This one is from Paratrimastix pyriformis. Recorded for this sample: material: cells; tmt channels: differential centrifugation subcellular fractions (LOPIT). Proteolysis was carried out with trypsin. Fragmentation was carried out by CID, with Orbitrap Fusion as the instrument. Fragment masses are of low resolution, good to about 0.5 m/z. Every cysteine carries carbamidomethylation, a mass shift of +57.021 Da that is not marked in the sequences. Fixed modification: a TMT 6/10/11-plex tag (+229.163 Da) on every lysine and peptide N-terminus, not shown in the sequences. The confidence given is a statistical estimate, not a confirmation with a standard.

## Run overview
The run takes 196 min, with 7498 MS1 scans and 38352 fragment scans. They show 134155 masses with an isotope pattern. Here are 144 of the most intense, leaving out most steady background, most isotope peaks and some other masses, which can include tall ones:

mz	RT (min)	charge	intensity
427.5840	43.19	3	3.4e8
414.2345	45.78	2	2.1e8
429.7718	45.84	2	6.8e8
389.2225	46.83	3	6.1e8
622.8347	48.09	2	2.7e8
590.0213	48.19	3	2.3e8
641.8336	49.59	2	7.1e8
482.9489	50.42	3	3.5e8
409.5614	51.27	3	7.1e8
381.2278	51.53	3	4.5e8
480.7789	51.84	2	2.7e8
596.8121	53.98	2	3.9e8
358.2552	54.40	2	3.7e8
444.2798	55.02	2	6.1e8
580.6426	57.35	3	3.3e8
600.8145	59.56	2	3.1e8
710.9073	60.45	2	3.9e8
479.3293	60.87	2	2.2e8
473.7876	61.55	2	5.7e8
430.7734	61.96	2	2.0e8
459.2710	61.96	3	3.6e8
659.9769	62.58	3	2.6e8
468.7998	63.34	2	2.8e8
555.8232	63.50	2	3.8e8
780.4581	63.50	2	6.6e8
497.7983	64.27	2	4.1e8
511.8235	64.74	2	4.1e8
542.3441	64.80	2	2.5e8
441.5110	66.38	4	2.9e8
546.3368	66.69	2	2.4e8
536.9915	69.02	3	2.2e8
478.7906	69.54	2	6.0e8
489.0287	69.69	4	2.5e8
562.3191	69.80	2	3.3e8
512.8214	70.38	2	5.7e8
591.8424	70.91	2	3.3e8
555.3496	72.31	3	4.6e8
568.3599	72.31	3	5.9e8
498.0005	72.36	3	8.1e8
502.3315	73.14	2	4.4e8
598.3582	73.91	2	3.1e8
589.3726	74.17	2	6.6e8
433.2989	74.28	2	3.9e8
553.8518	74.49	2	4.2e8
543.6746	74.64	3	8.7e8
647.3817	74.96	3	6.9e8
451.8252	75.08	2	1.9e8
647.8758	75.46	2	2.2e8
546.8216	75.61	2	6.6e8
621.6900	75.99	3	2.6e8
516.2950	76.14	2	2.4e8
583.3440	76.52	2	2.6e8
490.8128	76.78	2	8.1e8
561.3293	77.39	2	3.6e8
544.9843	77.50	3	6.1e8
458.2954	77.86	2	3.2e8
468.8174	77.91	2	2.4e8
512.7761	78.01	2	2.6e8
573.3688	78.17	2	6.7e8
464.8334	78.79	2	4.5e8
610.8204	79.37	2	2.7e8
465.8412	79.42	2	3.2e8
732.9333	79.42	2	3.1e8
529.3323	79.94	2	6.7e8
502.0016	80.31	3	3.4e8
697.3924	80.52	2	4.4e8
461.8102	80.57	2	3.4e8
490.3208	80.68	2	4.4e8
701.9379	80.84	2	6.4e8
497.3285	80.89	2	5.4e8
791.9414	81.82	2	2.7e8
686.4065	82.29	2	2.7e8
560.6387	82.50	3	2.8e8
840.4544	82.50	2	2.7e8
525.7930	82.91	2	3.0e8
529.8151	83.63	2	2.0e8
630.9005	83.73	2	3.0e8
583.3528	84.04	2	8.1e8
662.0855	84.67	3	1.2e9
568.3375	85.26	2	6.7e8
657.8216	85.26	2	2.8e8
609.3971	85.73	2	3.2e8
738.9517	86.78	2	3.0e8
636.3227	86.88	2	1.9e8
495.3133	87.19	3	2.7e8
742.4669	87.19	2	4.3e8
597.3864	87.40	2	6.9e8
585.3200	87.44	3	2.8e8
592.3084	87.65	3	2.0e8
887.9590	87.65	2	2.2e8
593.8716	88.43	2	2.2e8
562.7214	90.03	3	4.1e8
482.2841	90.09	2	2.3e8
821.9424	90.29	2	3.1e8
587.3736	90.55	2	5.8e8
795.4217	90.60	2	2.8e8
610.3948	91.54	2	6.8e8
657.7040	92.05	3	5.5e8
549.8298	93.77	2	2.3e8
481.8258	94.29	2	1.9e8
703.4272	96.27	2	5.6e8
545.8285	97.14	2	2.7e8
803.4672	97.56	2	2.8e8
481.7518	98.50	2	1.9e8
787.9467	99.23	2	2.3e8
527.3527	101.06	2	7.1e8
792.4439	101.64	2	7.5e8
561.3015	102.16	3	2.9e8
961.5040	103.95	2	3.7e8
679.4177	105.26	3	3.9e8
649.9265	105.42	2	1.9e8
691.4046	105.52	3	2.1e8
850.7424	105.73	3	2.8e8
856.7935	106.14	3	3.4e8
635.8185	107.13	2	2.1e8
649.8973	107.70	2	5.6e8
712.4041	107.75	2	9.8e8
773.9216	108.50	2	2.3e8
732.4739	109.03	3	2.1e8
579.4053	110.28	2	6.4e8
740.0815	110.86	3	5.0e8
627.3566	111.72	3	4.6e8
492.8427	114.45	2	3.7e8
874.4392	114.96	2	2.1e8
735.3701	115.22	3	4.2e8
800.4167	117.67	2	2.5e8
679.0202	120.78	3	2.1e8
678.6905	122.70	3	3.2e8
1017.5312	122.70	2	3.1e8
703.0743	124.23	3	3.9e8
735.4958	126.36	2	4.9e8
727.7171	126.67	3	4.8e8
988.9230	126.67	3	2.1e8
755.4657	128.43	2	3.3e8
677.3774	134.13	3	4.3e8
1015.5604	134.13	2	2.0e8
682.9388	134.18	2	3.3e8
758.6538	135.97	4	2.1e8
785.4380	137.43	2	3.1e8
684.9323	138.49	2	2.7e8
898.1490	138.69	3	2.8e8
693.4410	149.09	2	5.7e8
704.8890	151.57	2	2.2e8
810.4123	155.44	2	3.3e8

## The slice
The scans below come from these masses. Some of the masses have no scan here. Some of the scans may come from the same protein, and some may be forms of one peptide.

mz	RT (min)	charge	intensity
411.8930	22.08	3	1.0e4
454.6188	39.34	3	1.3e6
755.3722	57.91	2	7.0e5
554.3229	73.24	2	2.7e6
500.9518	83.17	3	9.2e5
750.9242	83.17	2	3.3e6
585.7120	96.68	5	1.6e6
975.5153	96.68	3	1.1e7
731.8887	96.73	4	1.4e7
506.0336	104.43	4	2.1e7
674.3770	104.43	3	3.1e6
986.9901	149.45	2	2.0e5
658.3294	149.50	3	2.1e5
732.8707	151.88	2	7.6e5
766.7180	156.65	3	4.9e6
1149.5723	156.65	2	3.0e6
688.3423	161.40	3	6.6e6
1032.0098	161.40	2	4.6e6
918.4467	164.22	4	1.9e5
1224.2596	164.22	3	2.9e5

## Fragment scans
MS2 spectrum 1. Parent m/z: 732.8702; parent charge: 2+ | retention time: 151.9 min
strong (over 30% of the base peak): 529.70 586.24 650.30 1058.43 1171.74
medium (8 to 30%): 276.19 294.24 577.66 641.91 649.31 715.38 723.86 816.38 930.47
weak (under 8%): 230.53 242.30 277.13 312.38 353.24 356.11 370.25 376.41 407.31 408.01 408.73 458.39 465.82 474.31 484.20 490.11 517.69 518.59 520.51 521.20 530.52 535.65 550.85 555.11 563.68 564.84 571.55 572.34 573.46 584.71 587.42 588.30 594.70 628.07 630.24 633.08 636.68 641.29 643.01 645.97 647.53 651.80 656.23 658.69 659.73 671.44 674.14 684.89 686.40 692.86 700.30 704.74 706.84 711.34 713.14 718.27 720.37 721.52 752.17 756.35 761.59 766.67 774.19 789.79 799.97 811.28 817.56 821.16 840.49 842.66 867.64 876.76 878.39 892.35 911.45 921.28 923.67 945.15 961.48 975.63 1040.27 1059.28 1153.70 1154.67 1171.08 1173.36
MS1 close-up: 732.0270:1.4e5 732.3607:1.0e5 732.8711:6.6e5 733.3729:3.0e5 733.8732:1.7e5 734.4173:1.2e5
Peaks accounted for: 294.24 -> y2 +QF | 407.31 -> y3 +I | 649.31 -> y5 +NQ | 630.24 -> b4 | 816.38 -> b5 +W | 930.47 -> b6 +N | 1058.43 -> b7 +Q | 1171.74 -> b8 +I | 276.19 -> y2-H2O | 1154.67 -> b8-NH3 | 723.86 -> p-H2O^2 | 817.56 -> b5 isotope | 1059.28 -> b7 isotope
Putative peptide: LDDGWNQIQF [99%]
Source protein: Cilia- and flagella-associated protein 20 (PAPYR_8917, A0ABQ8U9N9)

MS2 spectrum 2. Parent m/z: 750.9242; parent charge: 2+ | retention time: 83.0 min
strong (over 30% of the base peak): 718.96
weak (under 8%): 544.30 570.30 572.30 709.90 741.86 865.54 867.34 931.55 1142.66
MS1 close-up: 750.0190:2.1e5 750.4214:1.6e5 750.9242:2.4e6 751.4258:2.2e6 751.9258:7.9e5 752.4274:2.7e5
Peaks accounted for: 570.30 -> y5 | 1142.66 -> y11 | 572.30 -> b4 | 931.55 -> b7 +M(+15.99)VI | 741.86 -> p-H2O^2
Putative peptide: EGGVM(+15.99)VIPAVQR [90%]
Source protein: Lactate dehydrogenase (PAPYR_7734, A0ABQ8UGB2)

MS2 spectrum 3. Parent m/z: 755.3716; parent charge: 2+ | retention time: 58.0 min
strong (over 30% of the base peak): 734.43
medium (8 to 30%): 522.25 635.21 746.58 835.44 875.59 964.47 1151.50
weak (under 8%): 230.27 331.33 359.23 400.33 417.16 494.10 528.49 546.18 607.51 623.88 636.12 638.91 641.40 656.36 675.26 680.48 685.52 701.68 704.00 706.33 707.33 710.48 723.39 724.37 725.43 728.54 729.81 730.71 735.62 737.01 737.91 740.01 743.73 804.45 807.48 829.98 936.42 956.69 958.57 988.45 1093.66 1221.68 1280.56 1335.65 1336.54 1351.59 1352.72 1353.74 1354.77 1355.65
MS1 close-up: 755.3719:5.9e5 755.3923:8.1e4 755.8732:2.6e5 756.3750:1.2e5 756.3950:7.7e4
Peaks accounted for: 417.16 -> y3 +QNR | 546.18 -> y4 +E | 675.26 -> y5 +Q(+0.98) | 804.45 -> y6 +E | 875.59 -> y7 +A | 988.45 -> y8 +I | 1151.50 -> y9 +Y | 359.23 -> b1 +E | 522.25 -> b2 +Y | 635.21 -> b3 +I | 706.33 -> b4 +A | 835.44 -> b5 +E | 964.47 -> b6 +Q(+0.98) | 1093.66 -> b7 +E | 1221.68 -> b8 +Q | 1335.65 -> b9 +N | 746.58 -> p-H2O^2 | 636.12 -> b3 isotope | 707.33 -> b4 isotope | 1336.54 -> b9 isotope
Putative peptide: EYIAEQ(+0.98)EQNR [99%]
Source protein: Lactate dehydrogenase (PAPYR_7734, A0ABQ8UGB2)

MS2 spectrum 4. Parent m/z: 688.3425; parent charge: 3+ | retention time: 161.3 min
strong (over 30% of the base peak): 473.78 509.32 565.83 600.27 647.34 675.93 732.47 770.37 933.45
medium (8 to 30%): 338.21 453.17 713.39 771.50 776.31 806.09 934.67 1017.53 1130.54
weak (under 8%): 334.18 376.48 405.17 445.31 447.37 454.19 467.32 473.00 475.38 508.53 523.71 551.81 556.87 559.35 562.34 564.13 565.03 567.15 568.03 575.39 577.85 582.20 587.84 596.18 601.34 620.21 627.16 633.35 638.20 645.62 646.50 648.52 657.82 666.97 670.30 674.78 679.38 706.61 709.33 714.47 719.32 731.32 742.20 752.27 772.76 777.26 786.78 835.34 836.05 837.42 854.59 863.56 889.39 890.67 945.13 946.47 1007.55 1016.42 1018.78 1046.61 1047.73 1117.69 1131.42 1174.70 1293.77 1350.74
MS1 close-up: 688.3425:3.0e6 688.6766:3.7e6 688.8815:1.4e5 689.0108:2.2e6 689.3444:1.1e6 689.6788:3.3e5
Peaks accounted for: 338.21 -> y2 +YR | 453.17 -> y3 +D | 600.27 -> y4 +F | 713.39 -> y5 +L | 770.37 -> y6 +G | 933.45 -> y7 +Y | 467.32 -> y7^2 | 1046.61 -> y8 +L | 523.71 -> y8^2 | 559.35 -> y9^2 +A | 587.84 -> y10^2 +G | 719.32 -> b4 | 776.31 -> b5 +G | 889.39 -> b6 +L | 946.47 -> b7 +G | 473.78 -> b7^2 | 1017.53 -> b8 +A | 509.32 -> b8^2 | 1130.54 -> b9 +L | 565.83 -> b9^2 | 1293.77 -> b10 +Y | 647.34 -> b10^2 | 675.93 -> b11^2 +G | 732.47 -> b12^2 +L | 806.09 -> b13^2 +F | 863.56 -> b14^2 +D | 945.13 -> b15^2 +Y | 582.20 -> y4-H2O | 854.59 -> b14-H2O^2 | 454.19 -> y3 isotope | 601.34 -> y4 isotope | 714.47 -> y5 isotope | 771.50 -> y6 isotope | 777.26 -> b5 isotope | 1047.73 -> y8 isotope | 1131.42 -> b9 isotope
Putative peptide: CDDVGLGALYGLFDYR [99%]
Source protein: Hydrogenase maturase (PAPYR_1252, A0ABQ8UWZ2)

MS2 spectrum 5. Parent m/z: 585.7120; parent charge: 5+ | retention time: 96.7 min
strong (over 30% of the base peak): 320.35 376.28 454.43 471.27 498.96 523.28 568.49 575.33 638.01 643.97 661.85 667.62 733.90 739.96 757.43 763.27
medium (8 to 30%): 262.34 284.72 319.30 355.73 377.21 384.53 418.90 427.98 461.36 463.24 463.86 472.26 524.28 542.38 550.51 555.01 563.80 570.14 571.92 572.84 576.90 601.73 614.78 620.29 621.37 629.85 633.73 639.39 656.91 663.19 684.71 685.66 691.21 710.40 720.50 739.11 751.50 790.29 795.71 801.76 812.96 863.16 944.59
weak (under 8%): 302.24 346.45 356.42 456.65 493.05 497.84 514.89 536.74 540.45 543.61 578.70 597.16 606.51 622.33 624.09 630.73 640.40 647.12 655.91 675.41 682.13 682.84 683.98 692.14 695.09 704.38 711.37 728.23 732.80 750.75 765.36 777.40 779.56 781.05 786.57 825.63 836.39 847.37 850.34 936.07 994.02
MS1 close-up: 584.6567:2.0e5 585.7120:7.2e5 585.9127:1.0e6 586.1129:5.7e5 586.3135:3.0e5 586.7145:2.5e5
Peaks accounted for: 376.28 -> y1 +K | 523.28 -> y2 +F | 262.34 -> y2^2 | 319.30 -> y3^2 +N | 779.56 -> y11^2 | 643.97 -> y14^3 +SQR | 667.62 -> y15^3 +A | 471.27 -> b2 +IQ | 568.49 -> b3 +P | 639.39 -> b4 +A | 710.40 -> b5 +A | 863.16 -> b15^2 | 944.59 -> b16^2 +Y | 994.02 -> b17^2 +V | 540.45 -> a3 | 377.21 -> y1 isotope | 472.26 -> b2 isotope | 524.28 -> y2 isotope | 640.40 -> b4 isotope | 711.37 -> b5 isotope
Putative peptide: IQPAAGSAASQRPPYYVDDANFK [99%]
Source protein: Hydrogenase maturase (PAPYR_1252, A0ABQ8UWZ2)

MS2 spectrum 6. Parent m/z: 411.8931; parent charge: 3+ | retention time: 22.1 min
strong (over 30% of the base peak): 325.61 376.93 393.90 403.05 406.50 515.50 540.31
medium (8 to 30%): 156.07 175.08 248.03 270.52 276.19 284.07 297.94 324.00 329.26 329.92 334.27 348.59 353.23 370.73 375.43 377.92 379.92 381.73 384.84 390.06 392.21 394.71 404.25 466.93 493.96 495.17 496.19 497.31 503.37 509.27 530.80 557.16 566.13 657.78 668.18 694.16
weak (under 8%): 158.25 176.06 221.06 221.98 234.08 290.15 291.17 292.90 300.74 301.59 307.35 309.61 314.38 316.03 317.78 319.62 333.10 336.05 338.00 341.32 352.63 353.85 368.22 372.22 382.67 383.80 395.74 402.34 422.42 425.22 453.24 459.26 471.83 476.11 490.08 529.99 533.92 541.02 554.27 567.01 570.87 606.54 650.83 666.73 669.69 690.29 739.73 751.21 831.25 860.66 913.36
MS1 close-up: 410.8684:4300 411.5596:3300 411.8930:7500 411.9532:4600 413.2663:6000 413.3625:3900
Peaks accounted for: 175.08 -> y1 +R | 290.15 -> y2 +D | 403.05 -> y3 +L | 540.31 -> y4 +H | 270.52 -> y4^2 | 668.18 -> y5 +Q | 495.17 -> b2 +QH | 248.03 -> b2^2 | 566.13 -> b3 +A | 694.16 -> b4 +Q | 831.25 -> b5 +H | 325.61 -> y5-H2O^2
Putative peptide: QHAQHLDR [95%]
Source protein: Hydrogenase maturase (PAPYR_1252, A0ABQ8UWZ2)

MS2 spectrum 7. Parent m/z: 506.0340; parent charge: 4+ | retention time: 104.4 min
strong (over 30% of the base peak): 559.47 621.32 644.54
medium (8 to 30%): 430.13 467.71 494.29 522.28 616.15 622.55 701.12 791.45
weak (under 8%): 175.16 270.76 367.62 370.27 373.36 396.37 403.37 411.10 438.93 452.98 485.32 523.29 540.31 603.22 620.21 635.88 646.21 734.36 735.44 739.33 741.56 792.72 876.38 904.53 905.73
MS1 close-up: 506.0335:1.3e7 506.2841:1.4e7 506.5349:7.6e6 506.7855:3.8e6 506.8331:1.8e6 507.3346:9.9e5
Peaks accounted for: 175.16 -> y1 +R | 540.31 -> y4 +HLD | 438.93 -> y7^2 +HAQ | 559.47 -> y9^2 +LQ | 373.36 -> y9^3 | 616.15 -> y10^2 +I | 411.10 -> y10^3 | 644.54 -> y11^2 +G | 701.12 -> y12^2 +L | 467.71 -> y12^3 | 522.28 -> b2 +YE | 621.32 -> b3 +V | 734.36 -> b4 +L | 791.45 -> b5 +G | 396.37 -> b5^2 | 904.53 -> b6 +I | 494.29 -> a2 | 735.44 -> b4 isotope
Putative peptide: YEVLGILQHAQHLDR [99%]
Source protein: Hydrogenase maturase (PAPYR_1252, A0ABQ8UWZ2)

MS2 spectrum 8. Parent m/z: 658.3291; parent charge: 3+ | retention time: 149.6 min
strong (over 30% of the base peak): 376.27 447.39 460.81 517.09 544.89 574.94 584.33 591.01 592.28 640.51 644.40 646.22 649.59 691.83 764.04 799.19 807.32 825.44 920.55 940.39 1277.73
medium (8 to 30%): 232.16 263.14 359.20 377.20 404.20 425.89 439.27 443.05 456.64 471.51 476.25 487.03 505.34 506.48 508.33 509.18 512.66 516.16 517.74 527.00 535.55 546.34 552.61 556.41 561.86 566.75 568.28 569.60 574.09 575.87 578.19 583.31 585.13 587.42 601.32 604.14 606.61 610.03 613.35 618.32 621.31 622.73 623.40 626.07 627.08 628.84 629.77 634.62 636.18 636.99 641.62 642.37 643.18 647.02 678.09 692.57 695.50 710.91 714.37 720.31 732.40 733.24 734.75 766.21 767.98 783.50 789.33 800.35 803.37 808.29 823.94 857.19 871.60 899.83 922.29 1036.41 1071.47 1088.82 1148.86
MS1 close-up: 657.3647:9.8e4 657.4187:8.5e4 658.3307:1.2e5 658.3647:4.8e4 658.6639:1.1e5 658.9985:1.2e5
Peaks accounted for: 232.16 -> y2 +GR | 476.25 -> y4 +DE | 825.44 -> y7 +YAD | 940.39 -> y8 +D | 644.40 -> b4 | 920.55 -> b6 +YL | 517.09 -> b7^2 +L | 574.94 -> b8^2 +D | 691.83 -> b10^2 +YA | 871.60 -> b13^2 +DDE | 807.32 -> b12^2 or b5
Putative peptide: TLAEYLLDYADDEGR [99%]
Source protein: Hydrogenase maturase (PAPYR_1252, A0ABQ8UWZ2)

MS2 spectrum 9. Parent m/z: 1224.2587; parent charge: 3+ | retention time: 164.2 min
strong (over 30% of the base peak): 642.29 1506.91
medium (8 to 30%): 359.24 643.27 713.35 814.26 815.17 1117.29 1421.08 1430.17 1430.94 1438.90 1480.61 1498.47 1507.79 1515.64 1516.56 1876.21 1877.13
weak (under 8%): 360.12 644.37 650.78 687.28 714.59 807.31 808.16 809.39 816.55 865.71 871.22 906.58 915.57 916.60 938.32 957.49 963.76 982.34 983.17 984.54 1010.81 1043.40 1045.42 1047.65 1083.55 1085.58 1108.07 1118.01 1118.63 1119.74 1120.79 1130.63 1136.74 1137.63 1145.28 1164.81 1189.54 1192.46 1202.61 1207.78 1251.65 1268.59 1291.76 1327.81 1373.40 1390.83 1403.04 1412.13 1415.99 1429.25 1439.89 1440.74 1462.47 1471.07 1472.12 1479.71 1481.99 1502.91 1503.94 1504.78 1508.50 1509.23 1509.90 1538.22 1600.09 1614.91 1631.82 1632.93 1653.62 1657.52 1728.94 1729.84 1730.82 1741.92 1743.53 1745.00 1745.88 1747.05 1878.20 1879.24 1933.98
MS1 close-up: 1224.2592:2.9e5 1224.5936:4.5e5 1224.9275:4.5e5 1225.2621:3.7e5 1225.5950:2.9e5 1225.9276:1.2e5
Peaks accounted for: 359.24 -> y3 +PSR | 642.29 -> y6 +PAD | 713.35 -> y7 +A | 814.26 -> y8 +T | 1438.90 -> y13 | 915.57 -> b6 | 1043.40 -> b7 +Q | 1130.63 -> b8 +S | 1502.91 -> b11 +CVI | 1631.82 -> b12 +E | 1745.00 -> b13 +L | 1876.21 -> b14 +M | 1117.29 -> b18^2 | 1429.25 -> b23^2 | 1515.64 -> b25^2 +TA | 1108.07 -> b18-H2O^2 | 360.12 -> y3 isotope | 643.27 -> y6 isotope | 815.17 -> y8 isotope | 1439.89 -> y13 isotope | 1503.94 -> b11 isotope | 1632.93 -> b12 isotope | 1745.88 -> b13 isotope | 1877.13 -> b14 isotope
Putative peptide: ITDQDIQSCVIELMGSNVSTCYITAPADPSR [90%]
Source protein: Cilia- and flagella-associated protein 20 (PAPYR_8917, A0ABQ8U9N9)

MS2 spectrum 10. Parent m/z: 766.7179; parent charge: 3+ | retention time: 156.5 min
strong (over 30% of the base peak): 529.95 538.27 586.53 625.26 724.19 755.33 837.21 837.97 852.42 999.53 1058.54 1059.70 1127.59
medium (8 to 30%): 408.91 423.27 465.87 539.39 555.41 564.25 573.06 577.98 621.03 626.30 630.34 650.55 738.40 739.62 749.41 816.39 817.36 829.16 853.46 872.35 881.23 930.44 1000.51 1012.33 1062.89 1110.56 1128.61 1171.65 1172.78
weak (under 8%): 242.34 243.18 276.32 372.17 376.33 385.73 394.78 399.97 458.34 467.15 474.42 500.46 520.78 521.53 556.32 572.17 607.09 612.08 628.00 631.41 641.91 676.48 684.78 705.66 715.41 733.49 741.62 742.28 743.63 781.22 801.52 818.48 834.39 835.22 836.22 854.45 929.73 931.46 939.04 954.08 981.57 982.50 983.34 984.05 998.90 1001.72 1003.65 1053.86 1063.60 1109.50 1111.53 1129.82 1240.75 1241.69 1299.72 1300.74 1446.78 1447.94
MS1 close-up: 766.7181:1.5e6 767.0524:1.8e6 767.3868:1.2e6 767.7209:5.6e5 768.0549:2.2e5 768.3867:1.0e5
Compared with scan 1, the neutral mass is about 833.41 Da heavier. The peaks in common include scan 1's b4, b5, b6, b7 and b8. Shifted by that mass: that scan's y2 to 1127.59 (y9 here), y3 to 1240.75 (y10 here).
Peaks accounted for: 276.32 -> y2 +TR | 423.27 -> y3 +F | 538.27 -> y4 +D | 625.26 -> y5 +S | 738.40 -> y6 +L | 852.42 -> y7 +N | 999.53 -> y8 +F | 500.46 -> y8^2 | 1127.59 -> y9 +Q | 564.25 -> y9^2 | 1240.75 -> y10 +I | 621.03 -> y10^2 | 684.78 -> y11^2 +Q | 458.34 -> b2 +LD | 630.34 -> b4 +DG | 816.39 -> b5 +W | 408.91 -> b5^2 | 930.44 -> b6 +N | 465.87 -> b6^2 | 1058.54 -> b7 +Q | 529.95 -> b7^2 | 1171.65 -> b8 +I | 586.53 -> b8^2 | 1299.72 -> b9 +Q | 650.55 -> b9^2 | 1446.78 -> b10 +F | 724.19 -> b10^2 | 837.21 -> b12^2 +NL | 881.23 -> b13^2 +S | 1012.33 -> b15^2 +DF | 1062.89 -> b16^2 +T | 834.39 -> y7-H2O | 982.50 -> y8-NH3 | 1110.56 -> y9-NH3 | 555.41 -> y9-H2O^2 or b3-H2O | 539.39 -> y4 isotope | 626.30 -> y5 isotope | 631.41 -> b4 isotope | 817.36 -> b5 isotope | 853.46 -> y7 isotope | 931.46 -> b6 isotope | 983.34 -> y8-NH3 isotope | 1111.53 -> y9-NH3 isotope | 1128.61 -> y9 isotope | 1241.69 -> y10 isotope | 1300.74 -> b9 isotope | 1447.94 -> b10 isotope
Putative peptide: LDDGWNQIQFNLSDFTR [99%]
Source protein: Cilia- and flagella-associated protein 20 (PAPYR_8917, A0ABQ8U9N9)

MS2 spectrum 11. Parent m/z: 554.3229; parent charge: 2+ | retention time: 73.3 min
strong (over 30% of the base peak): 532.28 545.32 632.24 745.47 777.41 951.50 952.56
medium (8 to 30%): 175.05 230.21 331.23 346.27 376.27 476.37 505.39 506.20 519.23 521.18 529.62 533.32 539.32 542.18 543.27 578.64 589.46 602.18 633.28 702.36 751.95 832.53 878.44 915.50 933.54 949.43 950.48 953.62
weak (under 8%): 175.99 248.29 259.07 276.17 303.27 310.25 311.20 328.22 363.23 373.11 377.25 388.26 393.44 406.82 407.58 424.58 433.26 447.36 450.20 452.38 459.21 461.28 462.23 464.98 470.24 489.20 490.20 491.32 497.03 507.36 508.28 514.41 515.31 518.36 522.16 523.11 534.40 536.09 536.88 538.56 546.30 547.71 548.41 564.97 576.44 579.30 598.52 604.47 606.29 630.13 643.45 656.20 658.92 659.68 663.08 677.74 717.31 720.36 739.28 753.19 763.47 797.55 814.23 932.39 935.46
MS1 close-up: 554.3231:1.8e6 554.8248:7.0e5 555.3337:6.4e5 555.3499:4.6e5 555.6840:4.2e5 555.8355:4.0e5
Peaks accounted for: 175.05 -> y1 +R | 276.17 -> y2 +T | 363.23 -> y3 +S | 476.37 -> y4 +L | 589.46 -> y5 +I | 720.36 -> y6 +M | 777.41 -> y7 +G | 331.23 -> b1 +T | 388.26 -> b2 +G | 519.23 -> b3 +M | 632.24 -> b4 +I | 745.47 -> b5 +L | 832.53 -> b6 +S | 933.54 -> b7 +T | 459.21 -> y4-NH3 | 702.36 -> y6-H2O | 915.50 -> b7-H2O | 303.27 -> a1 | 545.32 -> p-H2O^2 | 633.28 -> b4 isotope
Putative peptide: TGMILSTR [99%]
Source protein: Hydrogenase maturase (PAPYR_1252, A0ABQ8UWZ2)

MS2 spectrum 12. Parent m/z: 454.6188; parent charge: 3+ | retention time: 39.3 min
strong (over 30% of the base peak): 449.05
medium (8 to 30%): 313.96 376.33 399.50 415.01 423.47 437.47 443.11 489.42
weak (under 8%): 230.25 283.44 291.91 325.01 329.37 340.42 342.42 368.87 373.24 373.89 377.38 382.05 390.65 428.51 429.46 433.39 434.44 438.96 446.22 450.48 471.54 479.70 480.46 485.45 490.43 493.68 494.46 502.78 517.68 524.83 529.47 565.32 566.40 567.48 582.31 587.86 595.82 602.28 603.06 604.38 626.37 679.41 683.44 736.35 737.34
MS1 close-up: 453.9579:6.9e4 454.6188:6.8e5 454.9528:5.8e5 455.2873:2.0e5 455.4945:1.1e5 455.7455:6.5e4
Peaks accounted for: 376.33 -> y1 +K | 489.42 -> y2 +L | 626.37 -> y3 +H | 313.96 -> y3^2 | 683.44 -> y4 +G | 342.42 -> y4^2 | 399.50 -> y5^2 +N | 565.32 -> b3 +VVH | 679.41 -> b4 +N | 340.42 -> b4^2 | 736.35 -> b5 +G | 368.87 -> b5^2 | 437.47 -> b6^2 +H | 449.05 -> p-H2O^3 | 377.38 -> y1 isotope | 490.43 -> y2 isotope | 566.40 -> b3 isotope | 737.34 -> b5 isotope
Putative peptide: VVHNGHLK [99%]
Source protein: Cilia- and flagella-associated protein 20 (PAPYR_8917, A0ABQ8U9N9)

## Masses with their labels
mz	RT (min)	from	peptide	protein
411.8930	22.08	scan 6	QHAQHLDR	Hydrogenase maturase (A0ABQ8UWZ2)
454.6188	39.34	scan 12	VVHNGHLK	Cilia- and flagella-associated protein 20 (A0ABQ8U9N9)
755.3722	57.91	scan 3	EYIAEQ(+0.98)EQNR	Lactate dehydrogenase (A0ABQ8UGB2)
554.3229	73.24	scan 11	TGMILSTR	Hydrogenase maturase (A0ABQ8UWZ2)
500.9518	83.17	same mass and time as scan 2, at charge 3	EGGVM(+15.99)VIPAVQR	Lactate dehydrogenase (A0ABQ8UGB2)
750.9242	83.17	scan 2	EGGVM(+15.99)VIPAVQR	Lactate dehydrogenase (A0ABQ8UGB2)
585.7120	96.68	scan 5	IQPAAGSAASQRPPYYVDDANFK	Hydrogenase maturase (A0ABQ8UWZ2)
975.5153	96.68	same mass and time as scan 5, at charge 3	IQPAAGSAASQRPPYYVDDANFK	Hydrogenase maturase (A0ABQ8UWZ2)
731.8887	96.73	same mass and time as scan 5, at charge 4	IQPAAGSAASQRPPYYVDDANFK	Hydrogenase maturase (A0ABQ8UWZ2)
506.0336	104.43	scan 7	YEVLGILQHAQHLDR	Hydrogenase maturase (A0ABQ8UWZ2)
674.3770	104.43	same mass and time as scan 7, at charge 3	YEVLGILQHAQHLDR	Hydrogenase maturase (A0ABQ8UWZ2)
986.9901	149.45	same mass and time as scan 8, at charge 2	TLAEYLLDYADDEGR	Hydrogenase maturase (A0ABQ8UWZ2)
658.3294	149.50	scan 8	TLAEYLLDYADDEGR	Hydrogenase maturase (A0ABQ8UWZ2)
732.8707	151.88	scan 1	LDDGWNQIQF	Cilia- and flagella-associated protein 20 (A0ABQ8U9N9)
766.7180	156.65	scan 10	LDDGWNQIQFNLSDFTR	Cilia- and flagella-associated protein 20 (A0ABQ8U9N9)
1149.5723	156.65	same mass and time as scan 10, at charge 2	LDDGWNQIQFNLSDFTR	Cilia- and flagella-associated protein 20 (A0ABQ8U9N9)
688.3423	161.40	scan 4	CDDVGLGALYGLFDYR	Hydrogenase maturase (A0ABQ8UWZ2)
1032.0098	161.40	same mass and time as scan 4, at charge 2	CDDVGLGALYGLFDYR	Hydrogenase maturase (A0ABQ8UWZ2)
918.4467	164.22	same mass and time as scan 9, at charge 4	ITDQDIQSCVIELMGSNVSTCYITAPADPSR	Cilia- and flagella-associated protein 20 (A0ABQ8U9N9)
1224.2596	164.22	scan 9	ITDQDIQSCVIELMGSNVSTCYITAPADPSR	Cilia- and flagella-associated protein 20 (A0ABQ8U9N9)

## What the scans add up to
- Scans 1, 9, 10 and 12: 4 peptides of Cilia- and flagella-associated protein 20 (PAPYR_8917, A0ABQ8U9N9). These scans cover residues 39-46, 48-78 and 136-152 of its 200 residues.
- Scans 2 and 3: 2 peptides of Lactate dehydrogenase (PAPYR_7734, A0ABQ8UGB2). These scans cover residues 417-438 of its 1689 residues.
- Scans 4, 5, 6, 7, 8 and 11: 6 peptides of Hydrogenase maturase (PAPYR_1252, A0ABQ8UWZ2). These scans cover residues 261-291, 305-327, 340-347 and 582-596 of its 635 residues.